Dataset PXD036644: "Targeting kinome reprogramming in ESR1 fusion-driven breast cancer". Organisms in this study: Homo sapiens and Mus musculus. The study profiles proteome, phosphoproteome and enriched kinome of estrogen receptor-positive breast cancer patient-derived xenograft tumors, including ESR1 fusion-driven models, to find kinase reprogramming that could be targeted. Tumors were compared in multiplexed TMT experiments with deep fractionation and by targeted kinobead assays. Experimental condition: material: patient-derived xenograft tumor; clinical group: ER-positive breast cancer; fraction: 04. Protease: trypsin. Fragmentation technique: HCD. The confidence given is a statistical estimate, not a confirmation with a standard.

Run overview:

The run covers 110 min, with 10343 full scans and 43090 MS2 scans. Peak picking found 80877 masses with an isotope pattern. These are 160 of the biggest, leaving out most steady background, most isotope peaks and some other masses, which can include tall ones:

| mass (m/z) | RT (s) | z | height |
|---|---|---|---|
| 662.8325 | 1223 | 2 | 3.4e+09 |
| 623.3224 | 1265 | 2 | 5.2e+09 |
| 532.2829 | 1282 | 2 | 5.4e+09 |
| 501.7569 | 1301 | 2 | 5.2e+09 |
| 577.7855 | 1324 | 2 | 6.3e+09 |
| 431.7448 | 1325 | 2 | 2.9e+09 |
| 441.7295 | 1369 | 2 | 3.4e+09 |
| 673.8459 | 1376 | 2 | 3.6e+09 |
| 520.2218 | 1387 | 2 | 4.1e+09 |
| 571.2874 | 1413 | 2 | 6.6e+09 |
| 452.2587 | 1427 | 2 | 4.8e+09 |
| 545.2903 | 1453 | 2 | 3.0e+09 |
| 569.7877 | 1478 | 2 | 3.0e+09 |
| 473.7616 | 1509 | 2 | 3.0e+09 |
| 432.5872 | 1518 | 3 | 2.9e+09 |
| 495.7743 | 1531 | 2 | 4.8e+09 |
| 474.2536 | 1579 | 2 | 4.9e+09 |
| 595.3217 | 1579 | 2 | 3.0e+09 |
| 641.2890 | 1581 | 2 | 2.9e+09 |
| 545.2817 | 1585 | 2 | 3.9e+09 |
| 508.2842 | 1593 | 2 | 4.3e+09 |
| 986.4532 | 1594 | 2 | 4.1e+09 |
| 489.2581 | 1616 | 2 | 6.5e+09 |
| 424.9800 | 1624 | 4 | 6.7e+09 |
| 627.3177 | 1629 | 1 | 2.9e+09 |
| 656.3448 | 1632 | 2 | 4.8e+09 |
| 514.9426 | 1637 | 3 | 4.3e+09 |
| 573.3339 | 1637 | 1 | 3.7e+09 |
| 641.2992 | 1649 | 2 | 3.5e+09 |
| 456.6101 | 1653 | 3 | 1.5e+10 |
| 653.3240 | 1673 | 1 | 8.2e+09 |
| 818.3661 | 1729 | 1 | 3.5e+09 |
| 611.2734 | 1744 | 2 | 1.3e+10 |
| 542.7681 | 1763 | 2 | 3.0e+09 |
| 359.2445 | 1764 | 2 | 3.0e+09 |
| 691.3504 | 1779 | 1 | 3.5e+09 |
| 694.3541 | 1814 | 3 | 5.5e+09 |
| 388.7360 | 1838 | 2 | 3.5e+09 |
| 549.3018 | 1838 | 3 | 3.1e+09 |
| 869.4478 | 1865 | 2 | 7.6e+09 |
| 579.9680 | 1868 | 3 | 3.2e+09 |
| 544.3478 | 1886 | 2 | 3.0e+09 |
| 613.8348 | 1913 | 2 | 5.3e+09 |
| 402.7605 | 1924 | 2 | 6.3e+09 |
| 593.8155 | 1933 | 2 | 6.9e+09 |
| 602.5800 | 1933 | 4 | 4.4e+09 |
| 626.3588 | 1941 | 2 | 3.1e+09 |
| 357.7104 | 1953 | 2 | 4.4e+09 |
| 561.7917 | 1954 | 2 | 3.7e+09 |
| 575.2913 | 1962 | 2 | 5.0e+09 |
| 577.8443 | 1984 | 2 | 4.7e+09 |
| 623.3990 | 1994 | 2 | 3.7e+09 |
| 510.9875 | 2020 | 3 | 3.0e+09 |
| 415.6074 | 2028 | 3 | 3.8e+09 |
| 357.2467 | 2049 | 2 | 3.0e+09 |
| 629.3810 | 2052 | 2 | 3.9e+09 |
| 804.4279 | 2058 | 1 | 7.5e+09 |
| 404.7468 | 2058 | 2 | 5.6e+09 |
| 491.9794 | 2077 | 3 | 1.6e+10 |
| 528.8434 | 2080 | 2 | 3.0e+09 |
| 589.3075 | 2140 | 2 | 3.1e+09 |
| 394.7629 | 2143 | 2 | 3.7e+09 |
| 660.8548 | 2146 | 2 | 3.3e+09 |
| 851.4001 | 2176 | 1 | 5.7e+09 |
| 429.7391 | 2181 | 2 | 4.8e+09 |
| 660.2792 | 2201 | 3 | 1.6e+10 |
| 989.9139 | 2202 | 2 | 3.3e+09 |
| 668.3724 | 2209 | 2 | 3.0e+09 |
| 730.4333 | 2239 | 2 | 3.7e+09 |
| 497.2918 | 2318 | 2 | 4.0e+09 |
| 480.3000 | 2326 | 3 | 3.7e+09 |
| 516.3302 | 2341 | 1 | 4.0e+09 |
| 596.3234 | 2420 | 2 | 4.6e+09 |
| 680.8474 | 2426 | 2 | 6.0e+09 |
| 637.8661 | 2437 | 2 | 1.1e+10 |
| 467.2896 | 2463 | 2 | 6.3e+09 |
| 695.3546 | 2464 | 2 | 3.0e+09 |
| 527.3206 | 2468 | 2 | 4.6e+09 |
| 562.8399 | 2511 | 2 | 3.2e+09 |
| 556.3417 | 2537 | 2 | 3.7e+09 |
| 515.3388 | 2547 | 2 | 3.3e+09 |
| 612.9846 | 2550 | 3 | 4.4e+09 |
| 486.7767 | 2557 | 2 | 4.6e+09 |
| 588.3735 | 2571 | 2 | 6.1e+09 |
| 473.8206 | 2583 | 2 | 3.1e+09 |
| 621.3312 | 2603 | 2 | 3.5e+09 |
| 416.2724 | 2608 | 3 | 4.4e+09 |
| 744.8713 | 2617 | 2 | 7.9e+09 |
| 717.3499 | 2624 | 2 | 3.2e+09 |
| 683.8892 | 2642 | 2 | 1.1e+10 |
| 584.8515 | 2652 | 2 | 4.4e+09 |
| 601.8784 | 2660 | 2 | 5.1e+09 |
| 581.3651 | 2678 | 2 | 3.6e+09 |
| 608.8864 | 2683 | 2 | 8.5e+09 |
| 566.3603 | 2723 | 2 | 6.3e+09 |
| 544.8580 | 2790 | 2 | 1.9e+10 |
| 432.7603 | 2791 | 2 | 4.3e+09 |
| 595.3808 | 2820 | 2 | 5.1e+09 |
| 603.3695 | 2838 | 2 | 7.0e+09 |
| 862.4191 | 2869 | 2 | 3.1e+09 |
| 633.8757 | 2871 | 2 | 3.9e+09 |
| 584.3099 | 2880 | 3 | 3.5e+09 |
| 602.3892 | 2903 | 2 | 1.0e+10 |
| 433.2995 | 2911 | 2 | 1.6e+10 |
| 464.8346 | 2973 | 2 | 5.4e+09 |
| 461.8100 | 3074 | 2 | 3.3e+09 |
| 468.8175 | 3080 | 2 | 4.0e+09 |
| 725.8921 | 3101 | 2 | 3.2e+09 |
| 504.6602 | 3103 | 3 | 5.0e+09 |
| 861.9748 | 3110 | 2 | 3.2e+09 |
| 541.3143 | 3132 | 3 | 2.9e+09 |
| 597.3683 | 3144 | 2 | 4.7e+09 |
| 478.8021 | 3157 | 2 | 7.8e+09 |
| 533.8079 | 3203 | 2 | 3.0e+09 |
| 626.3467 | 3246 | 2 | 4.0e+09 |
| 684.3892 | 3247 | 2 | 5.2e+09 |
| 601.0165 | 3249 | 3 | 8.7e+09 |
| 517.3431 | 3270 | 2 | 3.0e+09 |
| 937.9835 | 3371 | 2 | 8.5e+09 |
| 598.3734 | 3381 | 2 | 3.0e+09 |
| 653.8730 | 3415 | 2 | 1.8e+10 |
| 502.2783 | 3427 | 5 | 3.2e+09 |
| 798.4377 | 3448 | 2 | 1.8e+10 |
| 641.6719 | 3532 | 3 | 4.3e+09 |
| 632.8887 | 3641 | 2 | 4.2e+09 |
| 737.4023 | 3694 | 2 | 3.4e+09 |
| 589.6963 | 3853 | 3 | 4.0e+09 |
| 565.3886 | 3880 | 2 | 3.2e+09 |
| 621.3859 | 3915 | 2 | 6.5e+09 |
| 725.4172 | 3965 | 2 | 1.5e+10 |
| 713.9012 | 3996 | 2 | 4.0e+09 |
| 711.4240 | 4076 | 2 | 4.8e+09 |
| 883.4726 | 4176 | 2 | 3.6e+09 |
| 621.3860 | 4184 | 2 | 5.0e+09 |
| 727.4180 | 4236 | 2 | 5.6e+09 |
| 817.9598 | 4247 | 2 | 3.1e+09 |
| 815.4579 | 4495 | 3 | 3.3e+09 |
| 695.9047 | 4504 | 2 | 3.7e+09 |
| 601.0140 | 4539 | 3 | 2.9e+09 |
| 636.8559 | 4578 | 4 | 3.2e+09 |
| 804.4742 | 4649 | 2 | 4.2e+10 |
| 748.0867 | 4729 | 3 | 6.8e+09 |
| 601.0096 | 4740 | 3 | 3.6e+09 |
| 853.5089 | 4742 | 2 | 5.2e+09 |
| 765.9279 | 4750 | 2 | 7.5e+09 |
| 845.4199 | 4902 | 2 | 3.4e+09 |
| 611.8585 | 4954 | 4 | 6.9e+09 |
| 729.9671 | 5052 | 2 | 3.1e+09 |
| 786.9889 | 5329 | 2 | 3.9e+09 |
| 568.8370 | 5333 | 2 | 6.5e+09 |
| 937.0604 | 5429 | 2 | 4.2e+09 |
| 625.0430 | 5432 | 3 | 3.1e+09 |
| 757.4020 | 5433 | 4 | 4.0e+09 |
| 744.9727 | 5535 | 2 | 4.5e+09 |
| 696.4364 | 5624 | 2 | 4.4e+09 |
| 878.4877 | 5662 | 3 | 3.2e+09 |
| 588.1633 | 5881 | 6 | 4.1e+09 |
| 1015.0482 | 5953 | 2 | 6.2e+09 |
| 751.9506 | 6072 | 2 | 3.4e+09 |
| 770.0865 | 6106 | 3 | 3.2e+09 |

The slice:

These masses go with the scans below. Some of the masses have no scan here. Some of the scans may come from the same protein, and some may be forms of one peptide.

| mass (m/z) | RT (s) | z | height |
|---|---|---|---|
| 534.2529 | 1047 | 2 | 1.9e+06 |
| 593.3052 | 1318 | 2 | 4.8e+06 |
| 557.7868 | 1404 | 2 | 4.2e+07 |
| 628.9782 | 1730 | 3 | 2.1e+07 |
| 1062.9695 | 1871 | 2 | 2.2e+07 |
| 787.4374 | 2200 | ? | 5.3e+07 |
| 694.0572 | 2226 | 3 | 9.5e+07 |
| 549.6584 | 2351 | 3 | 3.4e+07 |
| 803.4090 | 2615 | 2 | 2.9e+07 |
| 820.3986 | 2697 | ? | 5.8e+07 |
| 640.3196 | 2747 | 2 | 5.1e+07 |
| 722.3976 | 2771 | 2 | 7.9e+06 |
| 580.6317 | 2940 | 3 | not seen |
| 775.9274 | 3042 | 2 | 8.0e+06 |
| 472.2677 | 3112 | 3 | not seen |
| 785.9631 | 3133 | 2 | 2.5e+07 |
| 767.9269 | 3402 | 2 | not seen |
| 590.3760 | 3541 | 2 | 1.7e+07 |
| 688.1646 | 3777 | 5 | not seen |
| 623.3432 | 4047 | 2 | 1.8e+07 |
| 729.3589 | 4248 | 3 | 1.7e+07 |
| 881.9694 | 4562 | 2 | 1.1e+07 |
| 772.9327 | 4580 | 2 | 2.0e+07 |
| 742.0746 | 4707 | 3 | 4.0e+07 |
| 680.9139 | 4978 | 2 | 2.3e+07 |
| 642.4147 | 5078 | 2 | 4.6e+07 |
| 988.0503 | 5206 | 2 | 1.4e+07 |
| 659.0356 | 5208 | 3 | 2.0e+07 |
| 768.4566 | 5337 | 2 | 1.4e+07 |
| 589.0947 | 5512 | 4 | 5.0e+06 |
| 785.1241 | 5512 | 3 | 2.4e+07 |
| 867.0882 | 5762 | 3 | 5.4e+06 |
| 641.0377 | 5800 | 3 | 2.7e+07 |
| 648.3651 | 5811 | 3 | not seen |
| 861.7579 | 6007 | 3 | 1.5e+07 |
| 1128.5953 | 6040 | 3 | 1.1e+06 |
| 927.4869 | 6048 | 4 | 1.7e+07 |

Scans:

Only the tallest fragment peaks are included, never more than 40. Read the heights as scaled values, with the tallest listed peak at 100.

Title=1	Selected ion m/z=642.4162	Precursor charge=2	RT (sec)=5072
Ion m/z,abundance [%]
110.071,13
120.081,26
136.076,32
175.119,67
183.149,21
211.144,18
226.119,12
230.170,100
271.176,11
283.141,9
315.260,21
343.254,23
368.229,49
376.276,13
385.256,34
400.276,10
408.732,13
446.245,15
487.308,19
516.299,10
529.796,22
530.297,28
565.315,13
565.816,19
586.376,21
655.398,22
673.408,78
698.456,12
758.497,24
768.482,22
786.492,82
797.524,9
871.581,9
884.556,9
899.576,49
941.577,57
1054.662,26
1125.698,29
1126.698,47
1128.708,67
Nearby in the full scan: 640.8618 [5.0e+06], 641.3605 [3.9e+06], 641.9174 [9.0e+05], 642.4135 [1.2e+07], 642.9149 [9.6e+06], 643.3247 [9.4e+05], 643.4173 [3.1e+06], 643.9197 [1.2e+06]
Candidates, best first:
1. (tmt)-LGSVSLIPLR (99%)
Interpreted peaks: 175.12 (y1+); 385.26 (y3+); 698.46 (y6+); 797.52 (y7+); 884.56 (y8+); 941.58 (y9+); 343.25 (b1+); 400.28 (b2+); 487.31 (b3+); 586.38 (b4+); 673.41 (b5+); 786.49 (b6+); 899.58 (b7+); 271.18 (y2-NH3+); 368.23 (y3-NH3+); 655.40 (b5-H2O+); 768.48 (b6-H2O+); 315.26 (a1+); 758.50 (a6+); 871.58 (a7+); 183.15 (int. IP-CO); 211.14 (int. IP); 230.17 (intact tag)

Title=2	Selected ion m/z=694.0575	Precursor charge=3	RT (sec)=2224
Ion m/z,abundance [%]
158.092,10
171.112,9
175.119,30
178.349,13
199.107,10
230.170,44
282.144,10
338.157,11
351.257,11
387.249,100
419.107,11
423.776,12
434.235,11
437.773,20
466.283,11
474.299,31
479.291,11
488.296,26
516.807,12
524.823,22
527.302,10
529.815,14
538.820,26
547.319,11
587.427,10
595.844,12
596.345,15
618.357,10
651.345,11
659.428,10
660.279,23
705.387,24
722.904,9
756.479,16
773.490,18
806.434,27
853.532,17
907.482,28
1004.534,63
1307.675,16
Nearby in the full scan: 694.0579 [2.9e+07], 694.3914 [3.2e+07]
Candidates, best first:
1. (tmt)-K(tmt)ADTTTPTTSAITASR (99%)
Interpreted peaks: 175.12 (y1+); 434.24 (y4+); 547.32 (y5+); 618.36 (y6+); 705.39 (y7+); 806.43 (y8+); 907.48 (y9+); 1004.53 (y10+); 1307.68 (y13+); 587.43 (b1+); 773.49 (b3+); 387.25 (b3++); 437.77 (b4++); 488.30 (b5++); 538.82 (b6++); 158.09 (y1-NH3+); 479.29 (b5-H2O++); 529.82 (b6-H2O++); 722.90 (b10-H2O++); 171.11 (int. TP-CO); 199.11 (int. TP); 230.17 (intact tag)

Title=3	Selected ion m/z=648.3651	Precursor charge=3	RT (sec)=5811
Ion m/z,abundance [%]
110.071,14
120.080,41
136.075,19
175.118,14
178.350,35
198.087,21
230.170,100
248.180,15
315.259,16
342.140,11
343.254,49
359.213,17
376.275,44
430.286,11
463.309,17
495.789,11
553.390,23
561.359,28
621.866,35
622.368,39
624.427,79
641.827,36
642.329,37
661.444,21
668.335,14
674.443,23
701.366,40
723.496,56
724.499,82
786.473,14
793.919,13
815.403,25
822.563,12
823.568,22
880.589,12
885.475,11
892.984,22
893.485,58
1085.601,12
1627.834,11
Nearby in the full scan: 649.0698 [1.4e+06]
Candidates, best first:
1. (tmt)-EVQDLAFLDVVSK(tmt) and a sodium ion in place of a proton (+21.982 Da), position not fixed by the fragments (90%)
Interpreted peaks: 376.28 (y1+); 463.31 (y2+); 661.44 (y4+); 621.87 (y9++); 359.21 (b1+); 701.37 (b4+); 430.29 (a2+); 120.08 (imm. F); 230.17 (intact tag); 622.37 (y9++ 13C)

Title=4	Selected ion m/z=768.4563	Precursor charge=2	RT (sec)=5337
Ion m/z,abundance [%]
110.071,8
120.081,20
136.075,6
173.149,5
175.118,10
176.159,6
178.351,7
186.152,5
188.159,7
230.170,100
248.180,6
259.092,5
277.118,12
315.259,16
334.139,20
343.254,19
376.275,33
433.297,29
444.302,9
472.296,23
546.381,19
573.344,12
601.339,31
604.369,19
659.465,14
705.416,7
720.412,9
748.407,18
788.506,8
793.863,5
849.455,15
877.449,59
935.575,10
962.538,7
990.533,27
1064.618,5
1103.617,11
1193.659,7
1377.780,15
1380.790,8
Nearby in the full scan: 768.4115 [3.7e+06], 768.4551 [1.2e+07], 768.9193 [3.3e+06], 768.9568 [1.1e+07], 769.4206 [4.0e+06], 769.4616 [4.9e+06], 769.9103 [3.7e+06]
Candidates, best first:
1. (tmt)-LEEFELLGK(tmt) (99%)
Interpreted peaks: 376.28 (y1+); 433.30 (y2+); 546.38 (y3+); 659.47 (y4+); 788.51 (y5+); 935.58 (y6+); 1064.62 (y7+); 1193.66 (y8+); 343.25 (b1+); 472.30 (b2+); 601.34 (b3+); 748.41 (b4+); 877.45 (b5+); 990.53 (b6+); 1103.62 (b7+); 315.26 (a1+); 444.30 (a2+); 573.34 (a3+); 720.41 (a4+); 849.46 (a5+); 962.54 (a6+); 259.09 (int. EE); 277.12 (int. EF); 120.08 (imm. F); 230.17 (intact tag)

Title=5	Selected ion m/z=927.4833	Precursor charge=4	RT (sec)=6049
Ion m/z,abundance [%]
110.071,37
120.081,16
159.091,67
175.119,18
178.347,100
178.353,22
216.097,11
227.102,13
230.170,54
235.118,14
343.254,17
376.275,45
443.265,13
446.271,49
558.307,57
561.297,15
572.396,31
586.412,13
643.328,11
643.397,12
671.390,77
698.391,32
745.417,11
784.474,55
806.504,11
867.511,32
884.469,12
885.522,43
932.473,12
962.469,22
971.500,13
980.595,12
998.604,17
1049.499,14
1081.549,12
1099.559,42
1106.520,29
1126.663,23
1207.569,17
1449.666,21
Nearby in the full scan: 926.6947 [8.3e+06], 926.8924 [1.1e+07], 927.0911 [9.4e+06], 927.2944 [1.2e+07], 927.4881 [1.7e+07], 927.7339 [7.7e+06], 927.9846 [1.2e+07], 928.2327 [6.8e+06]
Candidates, best first:
1. (tmt)-EAQLLTLQNTSEFDILVIGGGATGSGC(cam)ALDAVTR (90%)
Interpreted peaks: 175.12 (y1+); 446.27 (y4+); 561.30 (y5+); 745.42 (y7+); 962.47 (y9+); 1049.50 (y10+); 1106.52 (y11+); 1207.57 (y12+); 1449.67 (y16+); 558.31 (b3+); 671.39 (b4+); 784.47 (b5+); 885.52 (b6+); 998.60 (b7+); 1126.66 (b8+); 867.51 (b6-H2O+); 980.60 (b7-H2O+); 643.40 (a4+); 216.10 (int. NT); 120.08 (imm. F); 230.17 (intact tag)

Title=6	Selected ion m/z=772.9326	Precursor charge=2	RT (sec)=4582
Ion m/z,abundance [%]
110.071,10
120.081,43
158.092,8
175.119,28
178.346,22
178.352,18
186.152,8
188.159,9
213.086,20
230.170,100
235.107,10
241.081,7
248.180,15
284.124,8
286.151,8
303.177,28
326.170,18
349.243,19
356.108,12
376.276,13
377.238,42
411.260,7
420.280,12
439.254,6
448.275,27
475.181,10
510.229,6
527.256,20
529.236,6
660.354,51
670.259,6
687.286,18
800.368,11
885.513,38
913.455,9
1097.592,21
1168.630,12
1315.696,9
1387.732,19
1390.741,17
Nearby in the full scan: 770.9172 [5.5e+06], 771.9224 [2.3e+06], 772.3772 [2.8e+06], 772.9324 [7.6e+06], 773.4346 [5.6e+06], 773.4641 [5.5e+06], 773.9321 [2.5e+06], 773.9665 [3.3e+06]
Candidates, best first:
1. (tmt)-FAPDLILNEQR (90%)
2. (tmt)-FAPDLIINEQR (5%)
The sequence fits with Ile and with Leu.
Interpreted peaks (first sequence): 175.12 (y1+); 303.18 (y2+); 885.51 (y7+); 1097.59 (y9+); 1168.63 (y10+); 377.24 (b1+); 448.28 (b2+); 660.35 (b4+); 158.09 (y1-NH3+); 286.15 (y2-NH3+); 529.24 (y4-NH3+); 349.24 (a1+); 420.28 (a2+); 213.09 (int. PD); 284.12 (int. APD); 326.17 (int. PDL); 439.25 (int. PDLI); 120.08 (imm. F); 230.17 (intact tag)

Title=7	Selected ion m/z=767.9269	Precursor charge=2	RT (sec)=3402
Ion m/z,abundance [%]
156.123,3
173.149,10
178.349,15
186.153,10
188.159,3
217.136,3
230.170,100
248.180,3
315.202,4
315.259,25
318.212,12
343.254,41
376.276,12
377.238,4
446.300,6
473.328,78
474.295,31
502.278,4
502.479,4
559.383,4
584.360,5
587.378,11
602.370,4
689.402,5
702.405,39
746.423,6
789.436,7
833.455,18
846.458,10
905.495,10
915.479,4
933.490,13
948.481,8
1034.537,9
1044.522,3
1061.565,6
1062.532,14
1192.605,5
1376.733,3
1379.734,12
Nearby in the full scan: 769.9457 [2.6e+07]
Candidates, best first:
1. (tmt)-LMLDSGSEPK(tmt) (99%)
Interpreted peaks: 376.28 (y1+); 473.33 (y2+); 602.37 (y3+); 689.40 (y4+); 746.42 (y5+); 833.46 (y6+); 948.48 (y7+); 1061.57 (y8+); 1192.61 (y9+); 343.25 (b1+); 474.30 (b2+); 587.38 (b3+); 702.41 (b4+); 789.44 (b5+); 846.46 (b6+); 933.49 (b7+); 1062.53 (b8+); 584.36 (y3-H2O+); 915.48 (b7-H2O+); 1044.52 (b8-H2O+); 315.26 (a1+); 446.30 (a2+); 559.38 (a3+); 905.50 (a7+); 1034.54 (a8+); 230.17 (intact tag)

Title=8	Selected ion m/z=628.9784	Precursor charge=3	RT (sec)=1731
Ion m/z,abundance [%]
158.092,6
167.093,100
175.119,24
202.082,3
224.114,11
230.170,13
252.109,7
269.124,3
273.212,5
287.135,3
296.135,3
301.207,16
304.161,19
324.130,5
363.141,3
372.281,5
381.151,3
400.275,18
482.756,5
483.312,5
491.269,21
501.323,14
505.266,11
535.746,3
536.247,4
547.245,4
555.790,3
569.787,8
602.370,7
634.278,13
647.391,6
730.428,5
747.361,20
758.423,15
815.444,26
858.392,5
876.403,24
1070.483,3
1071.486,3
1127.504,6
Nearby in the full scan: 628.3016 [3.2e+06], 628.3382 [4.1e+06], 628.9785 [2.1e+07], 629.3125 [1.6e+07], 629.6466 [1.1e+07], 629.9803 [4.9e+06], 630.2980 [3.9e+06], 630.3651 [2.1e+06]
Candidates, best first:
1. (tmt)-AVTEQGH(cam)ELSNEER (90%)
Interpreted peaks: 175.12 (y1+); 304.16 (y2+); 547.25 (y4+); 634.28 (y5+); 747.36 (y6+); 876.40 (y7+); 1070.48 (y8+); 535.75 (y8++); 1127.50 (y9+); 301.21 (b1+); 400.28 (b2+); 501.32 (b3+); 758.42 (b5+); 815.44 (b6+); 505.27 (b7++); 569.79 (b8++); 158.09 (y1-NH3+); 287.14 (y2-NH3+); 858.39 (y7-H2O+); 483.31 (b3-H2O+); 273.21 (a1+); 372.28 (a2+); 730.43 (a5+); 202.08 (int. SN); 224.11 (int. GH(cam)-CO); 252.11 (int. GH(cam)); 296.14 (int. H(cam)E-CO); 324.13 (int. H(cam)E); 363.14 (int. GH(cam)E-H2O); 381.15 (int. GH(cam)E); 230.17 (intact tag); 536.25 (y8++ 13C); 1071.49 (y8+ 13C)

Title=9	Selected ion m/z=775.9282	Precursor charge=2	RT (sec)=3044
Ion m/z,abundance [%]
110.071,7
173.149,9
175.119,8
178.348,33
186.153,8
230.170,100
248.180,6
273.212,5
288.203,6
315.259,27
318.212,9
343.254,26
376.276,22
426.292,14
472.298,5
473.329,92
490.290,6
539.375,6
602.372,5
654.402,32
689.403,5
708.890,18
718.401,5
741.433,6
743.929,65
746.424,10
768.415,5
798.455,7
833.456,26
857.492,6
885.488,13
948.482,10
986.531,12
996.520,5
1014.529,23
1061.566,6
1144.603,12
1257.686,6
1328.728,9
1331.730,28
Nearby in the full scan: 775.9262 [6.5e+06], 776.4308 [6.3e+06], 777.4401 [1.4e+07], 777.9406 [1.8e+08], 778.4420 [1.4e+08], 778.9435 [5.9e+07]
Relative to scan 7, this peptide measures about 16.00 Da heavier. Shared peaks include that scan's y1+, y2+, y3+, y4+, y5+, y6+, y7+ and y8+. Moved by the same mass: that scan's b2+ to 490.29, b4+ to 718.40.
Candidates, best first:
1. (tmt)-LM(ox)LDSGSEPK(tmt) (99%)
Interpreted peaks: 376.28 (y1+); 473.33 (y2+); 602.37 (y3+); 689.40 (y4+); 746.42 (y5+); 833.46 (y6+); 948.48 (y7+); 1061.57 (y8+); 343.25 (b1+); 490.29 (b2+); 718.40 (b4+); 1144.60 (y9-CH4SO+); 426.29 (b2-CH4SO+); 539.38 (b3-CH4SO+); 654.40 (b4-CH4SO+); 741.43 (b5-CH4SO+); 798.46 (b6-CH4SO+); 885.49 (b7-CH4SO+); 1014.53 (b8-CH4SO+); 315.26 (a1+); 743.93 (p-CH4SO++); 230.17 (intact tag)

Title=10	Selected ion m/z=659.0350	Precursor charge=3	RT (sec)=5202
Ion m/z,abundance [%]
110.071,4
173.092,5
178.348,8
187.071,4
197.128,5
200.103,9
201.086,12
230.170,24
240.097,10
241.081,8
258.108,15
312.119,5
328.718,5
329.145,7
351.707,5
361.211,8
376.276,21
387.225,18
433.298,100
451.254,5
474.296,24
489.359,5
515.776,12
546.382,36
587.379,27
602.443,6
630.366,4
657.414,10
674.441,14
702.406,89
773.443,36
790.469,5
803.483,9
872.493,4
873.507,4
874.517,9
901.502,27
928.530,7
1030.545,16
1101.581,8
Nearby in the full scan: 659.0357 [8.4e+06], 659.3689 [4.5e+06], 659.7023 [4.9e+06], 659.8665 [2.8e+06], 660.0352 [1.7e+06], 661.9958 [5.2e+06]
Candidates, best first:
1. (tmt)-MLIDAQEAAEQLGK(tmt) (99%)
Interpreted peaks: 376.28 (y1+); 433.30 (y2+); 546.38 (y3+); 674.44 (y4+); 803.48 (y5+); 874.52 (y6+); 361.21 (b1+); 474.30 (b2+); 587.38 (b3+); 702.41 (b4+); 773.44 (b5+); 901.50 (b6+); 1030.55 (b7+); 1101.58 (b8+); 657.41 (y4-NH3+); 928.53 (y7-NH3+); 873.51 (a6+); 173.09 (int. EA-CO); 187.07 (int. DA); 200.10 (int. AQ); 201.09 (int. EA); 240.10 (int. QE-H2O); 258.11 (int. QE); 329.15 (int. AQE); 230.17 (intact tag)

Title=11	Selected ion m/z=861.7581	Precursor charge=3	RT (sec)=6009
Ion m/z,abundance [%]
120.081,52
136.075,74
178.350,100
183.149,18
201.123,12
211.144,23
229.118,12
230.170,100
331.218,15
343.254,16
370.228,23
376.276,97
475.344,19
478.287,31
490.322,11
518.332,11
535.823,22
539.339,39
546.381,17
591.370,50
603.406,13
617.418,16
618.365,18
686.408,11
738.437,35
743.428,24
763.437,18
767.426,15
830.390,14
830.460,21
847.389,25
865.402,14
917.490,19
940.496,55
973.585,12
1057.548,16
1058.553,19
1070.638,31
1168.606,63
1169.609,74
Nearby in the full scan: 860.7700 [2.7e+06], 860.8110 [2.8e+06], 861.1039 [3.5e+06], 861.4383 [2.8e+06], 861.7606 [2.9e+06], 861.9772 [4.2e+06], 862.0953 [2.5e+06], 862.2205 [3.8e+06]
Candidates, best first:
1. (tmt)-TFIFSDLDYMGM(ox)SSGFYK(tmt) (55%)
2. (tmt)-TFIFSDLDYM(ox)GMSSGFYK(tmt) (40%)
The peaks do not settle the modification site.
Interpreted peaks (first sequence): 376.28 (y1+); 539.34 (y2+); 686.41 (y3+); 743.43 (y4+); 830.46 (y5+); 917.49 (y6+); 331.22 (b1+); 478.29 (b2+); 591.37 (b3+); 738.44 (b4+); 940.50 (b6+); 1168.61 (b8+); 1057.55 (y8-CH4SO+); 201.12 (int. DL-CO); 229.12 (int. DL); 120.08 (imm. F); 136.08 (imm. Y); 230.17 (intact tag); 1058.55 (y8-CH4SO+ 13C); 1169.61 (b8+ 13C)

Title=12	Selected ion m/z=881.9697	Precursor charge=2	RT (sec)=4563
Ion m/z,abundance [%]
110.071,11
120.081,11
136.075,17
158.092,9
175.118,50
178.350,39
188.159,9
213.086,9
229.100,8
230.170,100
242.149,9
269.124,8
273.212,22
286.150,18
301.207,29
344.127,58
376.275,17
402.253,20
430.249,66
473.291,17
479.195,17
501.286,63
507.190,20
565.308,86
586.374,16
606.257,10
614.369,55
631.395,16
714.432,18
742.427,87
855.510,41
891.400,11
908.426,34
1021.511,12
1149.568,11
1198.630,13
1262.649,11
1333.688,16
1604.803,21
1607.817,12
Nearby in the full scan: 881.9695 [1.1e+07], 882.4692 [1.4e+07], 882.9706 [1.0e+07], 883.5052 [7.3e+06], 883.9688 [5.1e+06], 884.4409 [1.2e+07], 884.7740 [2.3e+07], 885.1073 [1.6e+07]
Candidates, best first:
1. (tmt)-AEALQLPMDYVQR (99%)
Interpreted peaks: 175.12 (y1+); 565.31 (y4+); 908.43 (y7+); 1021.51 (y8+); 1149.57 (y9+); 1262.65 (y10+); 1333.69 (y11+); 301.21 (b1+); 430.25 (b2+); 501.29 (b3+); 614.37 (b4+); 742.43 (b5+); 855.51 (b6+); 1198.63 (b9+); 158.09 (y1-NH3+); 286.15 (y2-NH3+); 891.40 (y7-NH3+); 273.21 (a1+); 473.29 (a3+); 586.37 (a4+); 714.43 (a5+); 229.10 (int. PM); 242.15 (int. LQ); 344.13 (int. PMD); 507.19 (int. PMDY); 606.26 (int. PMDYV); 136.08 (imm. Y); 230.17 (intact tag)

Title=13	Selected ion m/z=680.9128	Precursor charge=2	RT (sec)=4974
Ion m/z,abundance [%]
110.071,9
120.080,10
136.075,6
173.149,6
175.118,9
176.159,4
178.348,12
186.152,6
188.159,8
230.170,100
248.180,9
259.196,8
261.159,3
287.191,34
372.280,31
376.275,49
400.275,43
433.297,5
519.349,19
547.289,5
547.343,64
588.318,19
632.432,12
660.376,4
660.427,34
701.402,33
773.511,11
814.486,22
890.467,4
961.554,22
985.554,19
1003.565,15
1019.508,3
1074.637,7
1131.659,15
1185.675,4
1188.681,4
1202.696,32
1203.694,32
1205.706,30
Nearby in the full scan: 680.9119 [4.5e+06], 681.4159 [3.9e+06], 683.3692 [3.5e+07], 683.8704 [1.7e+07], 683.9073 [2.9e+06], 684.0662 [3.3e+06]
Candidates, best first:
1. (tmt)-GLFIID(-h2o)DK(tmt) (45%)
2. (tmt)-GLFIIDD(-h2o)K(tmt) (45%)
The peaks do not settle the modification site.
Interpreted peaks (first sequence): 376.28 (y1+); 588.32 (y3+); 701.40 (y4+); 814.49 (y5+); 961.55 (y6+); 1074.64 (y7+); 287.19 (b1+); 400.28 (b2+); 547.34 (b3+); 660.43 (b4+); 773.51 (b5+); 985.55 (b7+); 259.20 (a1+); 372.28 (a2+); 519.35 (a3+); 632.43 (a4+); 261.16 (int. LF); 120.08 (imm. F); 230.17 (intact tag)

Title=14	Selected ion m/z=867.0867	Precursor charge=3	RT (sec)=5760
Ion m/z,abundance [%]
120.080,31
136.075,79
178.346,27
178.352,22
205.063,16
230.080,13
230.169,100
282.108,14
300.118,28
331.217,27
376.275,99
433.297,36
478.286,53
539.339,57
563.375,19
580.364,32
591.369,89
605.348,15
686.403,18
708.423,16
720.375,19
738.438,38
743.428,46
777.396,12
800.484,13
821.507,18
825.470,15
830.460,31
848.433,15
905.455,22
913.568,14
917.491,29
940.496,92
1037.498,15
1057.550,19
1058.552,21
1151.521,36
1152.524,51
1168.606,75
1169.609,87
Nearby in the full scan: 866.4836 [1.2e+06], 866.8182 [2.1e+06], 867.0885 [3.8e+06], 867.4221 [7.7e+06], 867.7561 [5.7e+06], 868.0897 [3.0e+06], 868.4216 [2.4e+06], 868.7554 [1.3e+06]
Candidates, best first:
1. (tmt)-TFIFSDLDYM(ox)GM(ox)SSGFYK(tmt) (99%)
Interpreted peaks: 376.28 (y1+); 539.34 (y2+); 686.40 (y3+); 743.43 (y4+); 830.46 (y5+); 917.49 (y6+); 331.22 (b1+); 478.29 (b2+); 591.37 (b3+); 738.44 (b4+); 825.47 (b5+); 940.50 (b6+); 1168.61 (b8+); 1057.55 (y8-CH4SO+); 563.38 (a3+); 205.06 (int. M(ox)G); 120.08 (imm. F); 136.08 (imm. Y); 230.17 (intact tag); 1058.55 (y8-CH4SO+ 13C); 1169.61 (b8+ 13C)

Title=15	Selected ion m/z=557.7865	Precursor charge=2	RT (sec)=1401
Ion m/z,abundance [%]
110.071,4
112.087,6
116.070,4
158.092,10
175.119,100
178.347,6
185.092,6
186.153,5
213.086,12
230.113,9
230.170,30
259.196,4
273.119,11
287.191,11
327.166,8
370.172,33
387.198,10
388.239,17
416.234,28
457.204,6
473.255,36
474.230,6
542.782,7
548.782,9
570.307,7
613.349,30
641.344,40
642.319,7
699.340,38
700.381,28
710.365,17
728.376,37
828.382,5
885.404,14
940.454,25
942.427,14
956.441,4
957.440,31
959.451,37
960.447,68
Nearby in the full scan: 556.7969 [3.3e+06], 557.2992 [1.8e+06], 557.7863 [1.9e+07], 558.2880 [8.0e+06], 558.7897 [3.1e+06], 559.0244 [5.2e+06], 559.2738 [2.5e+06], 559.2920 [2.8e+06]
Candidates, best first:
1. (tmt)-GEGPASPDR (99%)
Interpreted peaks: 175.12 (y1+); 387.20 (y3+); 474.23 (y4+); 642.32 (y6+); 699.34 (y7+); 828.38 (y8+); 287.19 (b1+); 416.23 (b2+); 473.26 (b3+); 570.31 (b4+); 641.34 (b5+); 728.38 (b6+); 940.45 (b8+); 158.09 (y1-NH3+); 273.12 (y2-NH3+); 370.17 (y3-NH3+); 457.20 (y4-NH3+); 710.37 (b6-H2O+); 259.20 (a1+); 388.24 (a2+); 613.35 (a5+); 700.38 (a6+); 548.78 (p-H2O++); 185.09 (int. SP); 213.09 (int. PD); 112.09 (imm. R-NH3); 230.17 (intact tag)

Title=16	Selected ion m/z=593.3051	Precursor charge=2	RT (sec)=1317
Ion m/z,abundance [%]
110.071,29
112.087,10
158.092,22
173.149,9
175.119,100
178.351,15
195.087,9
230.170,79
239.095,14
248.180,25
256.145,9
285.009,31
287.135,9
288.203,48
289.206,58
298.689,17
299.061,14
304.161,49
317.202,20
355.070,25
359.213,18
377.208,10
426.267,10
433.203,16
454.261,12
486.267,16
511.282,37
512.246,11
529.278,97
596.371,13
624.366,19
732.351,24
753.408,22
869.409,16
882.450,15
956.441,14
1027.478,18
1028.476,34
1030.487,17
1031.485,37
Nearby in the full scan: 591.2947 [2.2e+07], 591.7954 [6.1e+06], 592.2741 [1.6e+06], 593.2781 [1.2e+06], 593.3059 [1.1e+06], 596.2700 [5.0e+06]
Candidates, best first:
1. (tmt)-SHGIEEER (99%)
Interpreted peaks: 175.12 (y1+); 304.16 (y2+); 433.20 (y3+); 732.35 (y6+); 869.41 (y7+); 317.20 (b1+); 454.26 (b2+); 511.28 (b3+); 624.37 (b4+); 753.41 (b5+); 377.21 (b5++); 882.45 (b6+); 158.09 (y1-NH3+); 287.14 (y2-NH3+); 289.21 (a1+); 426.27 (a2+); 596.37 (a4+); 195.09 (int. HG); 110.07 (imm. H); 112.09 (imm. R-NH3); 230.17 (intact tag)

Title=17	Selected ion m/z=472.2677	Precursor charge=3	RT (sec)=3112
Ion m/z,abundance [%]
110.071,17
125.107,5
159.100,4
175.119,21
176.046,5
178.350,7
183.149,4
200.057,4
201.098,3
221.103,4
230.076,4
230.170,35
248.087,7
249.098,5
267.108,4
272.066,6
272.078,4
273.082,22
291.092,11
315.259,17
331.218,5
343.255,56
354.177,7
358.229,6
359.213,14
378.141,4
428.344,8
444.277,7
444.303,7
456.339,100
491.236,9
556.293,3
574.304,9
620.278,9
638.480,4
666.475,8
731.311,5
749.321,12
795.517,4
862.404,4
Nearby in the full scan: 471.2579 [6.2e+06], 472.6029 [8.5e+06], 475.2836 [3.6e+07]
Candidates, best first: unknown

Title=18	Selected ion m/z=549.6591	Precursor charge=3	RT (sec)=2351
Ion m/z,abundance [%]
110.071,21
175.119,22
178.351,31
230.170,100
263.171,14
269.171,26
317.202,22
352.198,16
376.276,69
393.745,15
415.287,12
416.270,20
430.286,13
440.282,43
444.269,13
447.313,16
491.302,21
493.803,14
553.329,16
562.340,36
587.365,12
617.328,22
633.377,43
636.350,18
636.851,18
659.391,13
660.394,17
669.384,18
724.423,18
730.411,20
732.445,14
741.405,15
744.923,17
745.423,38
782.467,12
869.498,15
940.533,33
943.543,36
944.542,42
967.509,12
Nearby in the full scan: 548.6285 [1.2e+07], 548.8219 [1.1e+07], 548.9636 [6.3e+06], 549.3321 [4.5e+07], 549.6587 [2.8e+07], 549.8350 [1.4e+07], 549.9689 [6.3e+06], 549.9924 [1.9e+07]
Candidates, best first:
1. (tmt)-ARPPYTVAADK(tmt) (99%)
Interpreted peaks: 376.28 (y1+); 491.30 (y2+); 562.34 (y3+); 633.38 (y4+); 732.45 (y5+); 636.35 (b10++); 440.28 (b2-NH3+); 269.17 (b3-NH3++); 317.20 (b4-H2O++); 230.17 (intact tag); 636.85 (b10++ 13C)

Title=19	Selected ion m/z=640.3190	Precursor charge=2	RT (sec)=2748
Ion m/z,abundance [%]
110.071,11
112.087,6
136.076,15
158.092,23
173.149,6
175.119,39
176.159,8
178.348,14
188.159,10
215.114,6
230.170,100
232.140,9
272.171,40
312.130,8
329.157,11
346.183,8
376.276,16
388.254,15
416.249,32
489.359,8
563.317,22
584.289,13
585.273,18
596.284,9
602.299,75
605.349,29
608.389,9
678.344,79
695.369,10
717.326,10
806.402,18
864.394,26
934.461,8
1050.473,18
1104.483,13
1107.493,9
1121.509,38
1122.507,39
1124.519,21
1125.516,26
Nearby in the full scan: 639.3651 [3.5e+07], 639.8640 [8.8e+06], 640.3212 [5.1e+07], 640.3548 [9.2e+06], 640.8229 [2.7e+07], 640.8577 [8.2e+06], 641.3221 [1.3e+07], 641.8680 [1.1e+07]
Candidates, best first:
1. (tmt)-WFDQQNGR (99%)
Interpreted peaks: 175.12 (y1+); 232.14 (y2+); 346.18 (y3+); 602.30 (y5+); 717.33 (y6+); 864.39 (y7+); 416.25 (b1+); 563.32 (b2+); 678.34 (b3+); 806.40 (b4+); 934.46 (b5+); 158.09 (y1-NH3+); 215.11 (y2-NH3+); 329.16 (y3-NH3+); 585.27 (y5-NH3+); 388.25 (a1+); 112.09 (imm. R-NH3); 230.17 (intact tag)

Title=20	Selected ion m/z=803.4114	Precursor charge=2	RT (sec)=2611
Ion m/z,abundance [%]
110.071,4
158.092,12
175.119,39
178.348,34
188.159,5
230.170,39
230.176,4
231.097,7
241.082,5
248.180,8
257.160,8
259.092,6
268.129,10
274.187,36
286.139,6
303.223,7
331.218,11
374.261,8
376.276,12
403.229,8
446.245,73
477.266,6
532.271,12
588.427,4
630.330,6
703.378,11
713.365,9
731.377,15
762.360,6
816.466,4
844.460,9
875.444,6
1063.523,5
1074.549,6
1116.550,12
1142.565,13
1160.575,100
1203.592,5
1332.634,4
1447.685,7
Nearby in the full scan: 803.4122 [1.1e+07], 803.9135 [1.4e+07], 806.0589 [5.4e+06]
Candidates, best first:
1. (tmt)-TDPSTLTEEEVR (99%)
Interpreted peaks: 175.12 (y1+); 274.19 (y2+); 403.23 (y3+); 532.27 (y4+); 762.36 (y6+); 875.44 (y7+); 1063.52 (y9+); 1160.58 (y10+); 331.22 (b1+); 446.25 (b2+); 630.33 (b4+); 731.38 (b5+); 844.46 (b6+); 1074.55 (b8+); 1203.59 (b9+); 1332.63 (b10+); 158.09 (y1-NH3+); 257.16 (y2-NH3+); 1142.57 (y10-H2O+); 713.37 (b5-H2O+); 303.22 (a1+); 703.38 (a5+); 816.47 (a6+); 231.10 (int. TE); 241.08 (int. EE-H2O); 259.09 (int. EE); 268.13 (int. PST-H2O); 286.14 (int. PST); 230.17 (intact tag)

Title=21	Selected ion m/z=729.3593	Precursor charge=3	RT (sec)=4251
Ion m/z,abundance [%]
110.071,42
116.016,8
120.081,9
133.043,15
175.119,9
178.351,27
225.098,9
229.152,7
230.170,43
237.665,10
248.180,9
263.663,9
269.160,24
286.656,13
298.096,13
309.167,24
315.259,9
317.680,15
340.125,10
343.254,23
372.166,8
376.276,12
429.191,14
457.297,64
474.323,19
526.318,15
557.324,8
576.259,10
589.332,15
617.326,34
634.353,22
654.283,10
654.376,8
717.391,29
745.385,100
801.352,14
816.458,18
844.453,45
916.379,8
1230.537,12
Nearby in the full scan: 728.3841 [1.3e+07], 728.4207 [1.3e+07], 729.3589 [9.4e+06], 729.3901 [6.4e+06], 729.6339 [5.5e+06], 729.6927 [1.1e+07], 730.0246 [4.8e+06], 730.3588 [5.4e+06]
Candidates, best first:
1. (tmt)-LNC(cam)QVIGASVDSHFC(cam)HL (99%)
Interpreted peaks: 269.16 (y2+); 429.19 (y3+); 576.26 (y4+); 343.25 (b1+); 457.30 (b2+); 617.33 (b3+); 745.39 (b4+); 844.45 (b5+); 315.26 (a1+); 589.33 (a3+); 717.39 (a4+); 816.46 (a5+); 225.10 (int. SH); 298.10 (int. C(cam)H); 340.13 (int. DSH); 372.17 (int. SHF); 110.07 (imm. H); 120.08 (imm. F); 133.04 (imm. C(cam)); 230.17 (intact tag)

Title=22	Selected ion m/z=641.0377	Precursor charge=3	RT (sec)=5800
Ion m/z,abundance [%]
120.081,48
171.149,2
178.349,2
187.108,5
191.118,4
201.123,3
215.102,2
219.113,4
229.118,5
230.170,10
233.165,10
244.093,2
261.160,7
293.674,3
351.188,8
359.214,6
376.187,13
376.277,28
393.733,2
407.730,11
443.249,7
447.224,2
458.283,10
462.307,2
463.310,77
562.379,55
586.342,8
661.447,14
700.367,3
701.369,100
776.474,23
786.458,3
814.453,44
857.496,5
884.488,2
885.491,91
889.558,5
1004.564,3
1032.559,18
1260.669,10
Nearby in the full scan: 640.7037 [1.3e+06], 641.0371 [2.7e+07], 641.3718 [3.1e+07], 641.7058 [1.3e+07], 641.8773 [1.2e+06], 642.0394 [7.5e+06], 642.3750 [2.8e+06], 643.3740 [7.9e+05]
Relative to scan 3, this peptide measures about 21.98 Da lighter. Shared peaks include that scan's b1+, b4+, y1+, y2+ and y4+.
Candidates, best first:
1. (tmt)-EVQDLAFLDVVSK(tmt) (99%)
Interpreted peaks: 376.28 (y1+); 463.31 (y2+); 562.38 (y3+); 661.45 (y4+); 776.47 (y5+); 889.56 (y6+); 359.21 (b1+); 458.28 (b2+); 586.34 (b3+); 701.37 (b4+); 814.45 (b5+); 885.49 (b6+); 1032.56 (b7+); 1260.67 (b9+); 786.46 (a5+); 857.50 (a6+); 1004.56 (a7+); 187.11 (int. VS); 191.12 (int. AF-CO); 201.12 (int. DL-CO); 215.10 (int. DV); 219.11 (int. AF); 229.12 (int. DL); 233.17 (int. FL-CO); 244.09 (int. QD); 261.16 (int. FL); 376.19 (int. FLD); 447.22 (int. DLAF); 120.08 (imm. F); 230.17 (intact tag)

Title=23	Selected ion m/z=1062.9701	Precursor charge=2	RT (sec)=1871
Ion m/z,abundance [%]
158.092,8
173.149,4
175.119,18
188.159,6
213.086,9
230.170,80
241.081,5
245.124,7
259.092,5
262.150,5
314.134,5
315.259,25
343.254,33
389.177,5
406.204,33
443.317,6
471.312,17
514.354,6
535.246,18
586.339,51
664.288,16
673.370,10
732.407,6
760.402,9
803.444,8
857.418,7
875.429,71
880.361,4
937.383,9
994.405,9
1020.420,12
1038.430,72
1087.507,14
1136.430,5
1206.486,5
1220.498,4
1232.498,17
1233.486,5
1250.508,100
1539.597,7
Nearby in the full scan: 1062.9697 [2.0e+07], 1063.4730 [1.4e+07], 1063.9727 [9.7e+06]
Candidates, best first:
1. (tmt)-LQDSSDPDTGSEEEGSSR (99%)
Interpreted peaks: 175.12 (y1+); 262.15 (y2+); 406.20 (y4+); 535.25 (y5+); 664.29 (y6+); 880.36 (y8+); 937.38 (y9+); 1038.43 (y10+); 1250.51 (y12+); 1539.60 (y15+); 343.25 (b1+); 471.31 (b2+); 586.34 (b3+); 673.37 (b4+); 760.40 (b5+); 875.43 (b6+); 1087.51 (b8+); 158.09 (y1-NH3+); 245.12 (y2-NH3+); 389.18 (y4-NH3+); 1020.42 (y10-H2O+); 1136.43 (y11-NH3+); 1232.50 (y12-H2O+); 1233.49 (y12-NH3+); 857.42 (b6-H2O+); 315.26 (a1+); 443.32 (a2+); 732.41 (a5+); 213.09 (int. DP); 241.08 (int. EE-H2O); 259.09 (int. EE); 314.13 (int. PDT); 230.17 (intact tag)

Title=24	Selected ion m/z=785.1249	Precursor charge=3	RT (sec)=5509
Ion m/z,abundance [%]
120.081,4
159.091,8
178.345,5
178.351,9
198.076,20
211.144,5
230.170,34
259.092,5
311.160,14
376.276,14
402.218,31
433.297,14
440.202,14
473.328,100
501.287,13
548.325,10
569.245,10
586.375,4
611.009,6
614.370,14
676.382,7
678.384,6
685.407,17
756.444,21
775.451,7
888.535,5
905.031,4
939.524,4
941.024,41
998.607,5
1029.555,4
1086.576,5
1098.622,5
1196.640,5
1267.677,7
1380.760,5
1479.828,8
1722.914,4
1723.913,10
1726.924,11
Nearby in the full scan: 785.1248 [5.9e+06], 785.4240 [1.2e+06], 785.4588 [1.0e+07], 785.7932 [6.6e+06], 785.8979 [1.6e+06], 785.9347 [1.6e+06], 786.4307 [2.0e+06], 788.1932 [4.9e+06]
Candidates, best first:
1. (tmt)-GDVLAAWSGIRPLVTDPK(tmt) (99%)
Interpreted peaks: 376.28 (y1+); 473.33 (y2+); 998.61 (y7+); 402.22 (b2+); 501.29 (b3+); 614.37 (b4+); 685.41 (b5+); 756.44 (b6+); 1029.56 (b8+); 1086.58 (b9+); 678.38 (b11++); 941.02 (b16++); 586.38 (a4+); 211.14 (int. PL); 159.09 (imm. W); 230.17 (intact tag)

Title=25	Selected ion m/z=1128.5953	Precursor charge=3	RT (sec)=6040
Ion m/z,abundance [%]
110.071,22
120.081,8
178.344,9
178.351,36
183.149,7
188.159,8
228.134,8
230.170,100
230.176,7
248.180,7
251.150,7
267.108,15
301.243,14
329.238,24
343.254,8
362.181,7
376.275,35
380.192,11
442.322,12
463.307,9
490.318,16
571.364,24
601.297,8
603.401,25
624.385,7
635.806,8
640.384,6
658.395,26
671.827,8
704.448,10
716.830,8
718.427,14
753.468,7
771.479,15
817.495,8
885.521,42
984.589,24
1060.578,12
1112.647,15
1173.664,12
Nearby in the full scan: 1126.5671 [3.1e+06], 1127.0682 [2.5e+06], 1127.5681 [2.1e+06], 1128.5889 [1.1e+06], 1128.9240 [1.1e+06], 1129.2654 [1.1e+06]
Candidates, best first:
1. (tmt)-VLESINVQM(ox)DENTLHEILNEVDLNK(tmt) (99%)
Interpreted peaks: 376.28 (y1+); 490.32 (y2+); 603.40 (y3+); 718.43 (y4+); 817.50 (y5+); 1060.58 (y7+); 1173.66 (y8+); 329.24 (b1+); 442.32 (b2+); 571.36 (b3+); 658.40 (b4+); 771.48 (b5+); 885.52 (b6+); 984.59 (b7+); 1112.65 (b8+); 640.38 (b4-H2O+); 753.47 (b5-H2O+); 301.24 (a1+); 228.13 (int. IN); 251.15 (int. LH); 267.11 (int. HE); 362.18 (int. LHE-H2O); 380.19 (int. LHE); 110.07 (imm. H); 230.17 (intact tag)

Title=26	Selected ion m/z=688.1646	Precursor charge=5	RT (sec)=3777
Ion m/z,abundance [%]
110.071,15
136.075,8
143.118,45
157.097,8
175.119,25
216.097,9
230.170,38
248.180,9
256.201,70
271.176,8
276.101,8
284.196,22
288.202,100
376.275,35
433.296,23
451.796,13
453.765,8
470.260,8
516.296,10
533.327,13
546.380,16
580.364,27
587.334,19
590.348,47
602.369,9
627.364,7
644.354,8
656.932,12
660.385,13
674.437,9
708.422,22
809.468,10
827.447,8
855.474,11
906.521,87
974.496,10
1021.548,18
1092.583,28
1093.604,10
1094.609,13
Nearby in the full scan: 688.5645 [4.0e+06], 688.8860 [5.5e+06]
Candidates, best first:
1. (tmt)-FK(tmt)PAYNPYTEPSM(ox)EVFSYHQGLK(tmt) (90%)
Interpreted peaks: 376.28 (y1+); 546.38 (y3+); 674.44 (y4+); 451.80 (b4++); 533.33 (b5++); 590.35 (b6++); 110.07 (imm. H); 136.08 (imm. Y); 230.17 (intact tag)

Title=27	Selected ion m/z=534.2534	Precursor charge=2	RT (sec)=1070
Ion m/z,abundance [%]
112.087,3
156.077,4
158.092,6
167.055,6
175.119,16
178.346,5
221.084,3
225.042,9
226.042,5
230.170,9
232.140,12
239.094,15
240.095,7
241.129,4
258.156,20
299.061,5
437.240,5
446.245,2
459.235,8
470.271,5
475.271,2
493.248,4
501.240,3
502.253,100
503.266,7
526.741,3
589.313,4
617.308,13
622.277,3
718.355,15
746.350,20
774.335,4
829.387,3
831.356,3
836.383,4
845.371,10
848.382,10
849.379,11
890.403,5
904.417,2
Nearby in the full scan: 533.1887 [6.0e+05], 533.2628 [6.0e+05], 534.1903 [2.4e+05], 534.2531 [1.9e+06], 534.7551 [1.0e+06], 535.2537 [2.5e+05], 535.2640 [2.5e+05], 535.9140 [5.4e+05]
Candidates, best first:
1. (tmt)-GSENEM(ox)R (98%)
Interpreted peaks: 175.12 (y1+); 503.27 (b3+); 617.31 (b4+); 746.35 (b5+); 158.09 (y1-NH3+); 258.16 (y2-CH4SO+); 501.24 (y4-CH4SO+); 829.39 (b6-CH4SO+); 475.27 (a3+); 589.31 (a4+); 718.36 (a5+); 502.25 (p-CH4SO++); 112.09 (imm. R-NH3); 230.17 (intact tag)

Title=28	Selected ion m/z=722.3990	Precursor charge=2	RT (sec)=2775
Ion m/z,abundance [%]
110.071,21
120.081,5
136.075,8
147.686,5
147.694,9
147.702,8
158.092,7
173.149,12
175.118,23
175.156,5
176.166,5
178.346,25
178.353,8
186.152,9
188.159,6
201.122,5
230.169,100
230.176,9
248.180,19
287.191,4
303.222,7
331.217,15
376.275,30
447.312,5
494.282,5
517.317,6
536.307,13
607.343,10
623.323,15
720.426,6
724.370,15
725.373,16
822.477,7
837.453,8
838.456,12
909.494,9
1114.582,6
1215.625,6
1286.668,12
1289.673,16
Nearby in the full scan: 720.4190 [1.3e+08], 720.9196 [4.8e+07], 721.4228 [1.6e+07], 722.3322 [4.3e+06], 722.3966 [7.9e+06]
Candidates, best first:
1. (tmt)-TYETLAC(cam)K(tmt) (99%)
Interpreted peaks: 376.28 (y1+); 536.31 (y2+); 607.34 (y3+); 720.43 (y4+); 331.22 (b1+); 494.28 (b2+); 623.32 (b3+); 724.37 (b4+); 837.45 (b5+); 303.22 (a1+); 136.08 (imm. Y); 230.17 (intact tag)

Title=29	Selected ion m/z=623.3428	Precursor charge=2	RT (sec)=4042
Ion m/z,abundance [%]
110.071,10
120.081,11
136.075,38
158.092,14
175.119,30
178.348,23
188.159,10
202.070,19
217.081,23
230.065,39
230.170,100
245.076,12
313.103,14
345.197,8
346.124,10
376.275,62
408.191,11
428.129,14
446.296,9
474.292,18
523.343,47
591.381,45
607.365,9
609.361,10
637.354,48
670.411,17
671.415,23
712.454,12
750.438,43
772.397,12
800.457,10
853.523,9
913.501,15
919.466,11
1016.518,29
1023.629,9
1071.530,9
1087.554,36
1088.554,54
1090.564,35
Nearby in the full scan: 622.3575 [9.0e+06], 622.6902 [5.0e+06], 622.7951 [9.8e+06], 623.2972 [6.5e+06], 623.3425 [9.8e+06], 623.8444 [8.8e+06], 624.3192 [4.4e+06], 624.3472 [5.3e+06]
Candidates, best first:
1. (tmt)-PFYLYTGR (99%)
Interpreted peaks: 175.12 (y1+); 772.40 (y6+); 919.47 (y7+); 474.29 (b2+); 637.35 (b3+); 750.44 (b4+); 913.50 (b5+); 158.09 (y1-NH3+); 446.30 (a2+); 609.36 (a3+); 120.08 (imm. F); 136.08 (imm. Y); 230.17 (intact tag)

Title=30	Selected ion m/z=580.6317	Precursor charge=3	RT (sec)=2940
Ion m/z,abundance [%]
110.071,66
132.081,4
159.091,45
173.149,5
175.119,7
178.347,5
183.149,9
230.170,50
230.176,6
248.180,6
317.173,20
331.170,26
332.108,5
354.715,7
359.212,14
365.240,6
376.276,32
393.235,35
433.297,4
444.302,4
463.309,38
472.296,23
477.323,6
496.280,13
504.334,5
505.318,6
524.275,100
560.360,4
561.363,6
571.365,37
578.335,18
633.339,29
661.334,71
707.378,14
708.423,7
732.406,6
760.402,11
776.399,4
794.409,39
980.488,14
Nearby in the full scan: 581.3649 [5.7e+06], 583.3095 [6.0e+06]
Candidates, best first:
1. (tmt)-YMHVWSEDSK(tmt) (99%)
Interpreted peaks: 376.28 (y1+); 463.31 (y2+); 578.34 (y3+); 707.38 (y4+); 794.41 (y5+); 980.49 (y6+); 393.24 (b1+); 524.28 (b2+); 661.33 (b3+); 331.17 (b3++); 760.40 (b4+); 776.40 (y5-H2O+); 365.24 (a1+); 496.28 (a2+); 633.34 (a3+); 732.41 (a4+); 332.11 (int. SED); 110.07 (imm. H); 159.09 (imm. W); 230.17 (intact tag)

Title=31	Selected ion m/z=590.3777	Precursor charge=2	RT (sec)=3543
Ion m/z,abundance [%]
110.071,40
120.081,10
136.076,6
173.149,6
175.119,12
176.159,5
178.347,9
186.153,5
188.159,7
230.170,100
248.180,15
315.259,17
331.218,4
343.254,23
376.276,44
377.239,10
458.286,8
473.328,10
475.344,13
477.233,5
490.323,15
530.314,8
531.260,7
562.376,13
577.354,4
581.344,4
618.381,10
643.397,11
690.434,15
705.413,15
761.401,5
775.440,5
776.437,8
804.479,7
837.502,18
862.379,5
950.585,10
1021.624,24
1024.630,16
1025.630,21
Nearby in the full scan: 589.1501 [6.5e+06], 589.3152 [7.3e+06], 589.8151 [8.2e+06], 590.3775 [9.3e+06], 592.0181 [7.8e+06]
Candidates, best first:
1. (tmt)-FLSAGVK(tmt) (98%)
Interpreted peaks: 376.28 (y1+); 475.34 (y2+); 690.43 (y5+); 377.24 (b1+); 490.32 (b2+); 577.35 (b3+); 705.41 (b5+); 804.48 (b6+); 120.08 (imm. F); 230.17 (intact tag)

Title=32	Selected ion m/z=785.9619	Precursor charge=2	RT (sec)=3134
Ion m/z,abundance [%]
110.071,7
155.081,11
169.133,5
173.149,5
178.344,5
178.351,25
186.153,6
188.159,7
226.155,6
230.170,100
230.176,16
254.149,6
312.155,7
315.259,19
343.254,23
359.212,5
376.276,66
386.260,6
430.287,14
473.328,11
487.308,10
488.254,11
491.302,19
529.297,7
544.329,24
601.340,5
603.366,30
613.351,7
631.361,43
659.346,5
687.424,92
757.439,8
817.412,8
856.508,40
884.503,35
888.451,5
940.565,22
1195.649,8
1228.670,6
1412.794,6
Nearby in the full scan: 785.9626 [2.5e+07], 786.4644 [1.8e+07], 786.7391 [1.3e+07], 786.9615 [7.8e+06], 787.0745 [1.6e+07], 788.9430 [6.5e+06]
Candidates, best first:
1. (tmt)-LSGGSPGVPVDK(tmt) (99%)
Interpreted peaks: 376.28 (y1+); 491.30 (y2+); 687.42 (y4+); 940.57 (y7+); 1228.67 (y11+); 343.25 (b1+); 430.29 (b2+); 487.31 (b3+); 544.33 (b4+); 631.36 (b5+); 884.50 (b8+); 1195.65 (b11+); 613.35 (b5-H2O+); 315.26 (a1+); 603.37 (a5+); 856.51 (a8+); 155.08 (int. PG); 254.15 (int. PGV); 312.16 (int. PVD); 230.17 (intact tag)

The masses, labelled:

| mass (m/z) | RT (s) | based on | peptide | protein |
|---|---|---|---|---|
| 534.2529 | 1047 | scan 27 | (tmt)-GSENEM(ox)R | ARAP1 |
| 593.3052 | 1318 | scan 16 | (tmt)-SHGIEEER | ARHGEF2 |
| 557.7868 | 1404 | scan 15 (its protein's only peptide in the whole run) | (tmt)-GEGPASPDR | NRCAM (rests on one peptide) |
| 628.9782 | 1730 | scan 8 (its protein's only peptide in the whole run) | (tmt)-AVTEQGH(cam)ELSNEER | YWHAB (rests on one peptide) |
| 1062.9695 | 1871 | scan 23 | (tmt)-LQDSSDPDTGSEEEGSSR | ARHGEF2 |
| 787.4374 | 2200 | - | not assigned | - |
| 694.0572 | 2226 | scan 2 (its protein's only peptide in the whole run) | (tmt)-K(tmt)ADTTTPTTSAITASR | BRD3 (rests on one peptide) |
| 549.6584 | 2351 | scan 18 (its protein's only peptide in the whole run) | (tmt)-ARPPYTVAADK(tmt) | ANKZF1 (rests on one peptide) |
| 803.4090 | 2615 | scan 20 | (tmt)-TDPSTLTEEEVR | Mthfd1l |
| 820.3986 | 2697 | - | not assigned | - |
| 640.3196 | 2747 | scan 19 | (tmt)-WFDQQNGR | H1-10 |
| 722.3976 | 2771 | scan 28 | (tmt)-TYETLAC(cam)K(tmt) | A1bg |
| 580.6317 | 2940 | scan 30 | (tmt)-YMHVWSEDSK(tmt) | A1bg |
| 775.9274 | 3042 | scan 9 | (tmt)-LM(ox)LDSGSEPK(tmt) | A1bg |
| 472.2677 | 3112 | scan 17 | not assigned | - |
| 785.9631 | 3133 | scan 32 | (tmt)-LSGGSPGVPVDK(tmt) | Mthfd1l |
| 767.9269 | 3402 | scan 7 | (tmt)-LMLDSGSEPK(tmt) | A1bg |
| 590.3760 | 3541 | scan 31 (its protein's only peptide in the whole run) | (tmt)-FLSAGVK(tmt) | CHST12 (rests on one peptide) |
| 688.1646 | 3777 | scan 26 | (tmt)-FK(tmt)PAYNPYTEPSM(ox)EVFSYHQGLK(tmt) | FARSA |
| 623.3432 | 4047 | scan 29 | (tmt)-PFYLYTGR | WARS1 |
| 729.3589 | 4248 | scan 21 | (tmt)-LNC(cam)QVIGASVDSHFC(cam)HL | Prdx1 |
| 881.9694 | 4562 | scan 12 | (tmt)-AEALQLPMDYVQR | FARSA |
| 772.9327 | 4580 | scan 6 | (tmt)-FAPDLILNEQR | NR3C1 (or a close relative) |
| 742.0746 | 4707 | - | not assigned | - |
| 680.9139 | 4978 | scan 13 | (tmt)-GLFIID(-h2o)DK(tmt) (site uncertain) | Prdx1 (or a close relative) |
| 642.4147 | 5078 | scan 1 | (tmt)-LGSVSLIPLR | ARAP1 |
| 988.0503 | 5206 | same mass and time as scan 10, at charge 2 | (tmt)-MLIDAQEAAEQLGK(tmt) | a variant or close relative of RAP1GDS1 |
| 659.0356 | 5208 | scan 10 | (tmt)-MLIDAQEAAEQLGK(tmt) | a variant or close relative of RAP1GDS1 |
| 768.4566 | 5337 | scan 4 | (tmt)-LEEFELLGK(tmt) | EIF3CL (or a close relative) |
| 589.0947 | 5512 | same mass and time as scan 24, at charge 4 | (tmt)-GDVLAAWSGIRPLVTDPK(tmt) | GPD2 |
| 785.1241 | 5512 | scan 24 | (tmt)-GDVLAAWSGIRPLVTDPK(tmt) | GPD2 |
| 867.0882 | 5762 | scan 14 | (tmt)-TFIFSDLDYM(ox)GM(ox)SSGFYK(tmt) | WARS1 |
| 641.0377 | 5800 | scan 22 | (tmt)-EVQDLAFLDVVSK(tmt) | RAP1GDS1 |
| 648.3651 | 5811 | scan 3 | (tmt)-EVQDLAFLDVVSK(tmt) plus a sodium ion in place of a proton (+21.982 Da), site not determined | RAP1GDS1 |
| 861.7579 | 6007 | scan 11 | (tmt)-TFIFSDLDYMGM(ox)SSGFYK(tmt) (site uncertain) | WARS1 |
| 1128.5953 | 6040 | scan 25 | (tmt)-VLESINVQM(ox)DENTLHEILNEVDLNK(tmt) | GPD2 |
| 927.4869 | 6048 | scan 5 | (tmt)-EAQLLTLQNTSEFDILVIGGGATGSGC(cam)ALDAVTR | GPD2 |

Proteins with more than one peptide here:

- Scans 1 and 27: 2 peptides of Arf-GAP with Rho-GAP domain, ANK repeat and PH domain-containing protein 1 (ARAP1, Q96P48, Homo sapiens). These scans cover residues 1417-1433 of its 1450 residues.
- Scans 3, 10 and 22: 2 peptides of Rap1 GTPase-GDP dissociation stimulator 1 (RAP1GDS1, P52306, Homo sapiens) or of its close relatives.
- Scans 5, 24 and 25: 3 peptides of Glycerol-3-phosphate dehydrogenase, mitochondrial (GPD2, P43304, Homo sapiens). These scans cover residues 58-91, 392-409 and 651-675 of its 727 residues.
- Scans 7, 9, 28 and 30: 3 peptides of Alpha-1B-glycoprotein (A1bg, Q19LI2, Mus musculus). These scans cover residues 21-30, 239-246 and 299-308 of its 512 residues.
- Scans 11, 14 and 29: 2 peptides of Tryptophan--tRNA ligase, cytoplasmic (WARS1, P23381, Homo sapiens). These scans cover residues 155-162 and 232-249 of its 471 residues.
- Scans 12 and 26: 2 peptides of Phenylalanine--tRNA ligase alpha subunit (FARSA, Q9Y285, Homo sapiens). These scans cover residues 283-295 and 405-427 of its 508 residues.
- Scans 13 and 21: 2 peptides of Peroxiredoxin-1 (Prdx1, P35700, Mus musculus). These scans cover residues 69-85 and 129-136 of its 199 residues. 1 of the peptides could also come from a close relative.
- Scans 16 and 23: 2 peptides of Rho guanine nucleotide exchange factor 2 (ARHGEF2, Q92974, Homo sapiens). These scans cover residues 405-412 and 937-954 of its 986 residues.
- Scans 20 and 32: 2 peptides of Monofunctional C1-tetrahydrofolate synthase, mitochondrial (Mthfd1l, Q3V3R1, Mus musculus). These scans cover residues 299-310 and 547-558 of its 977 residues.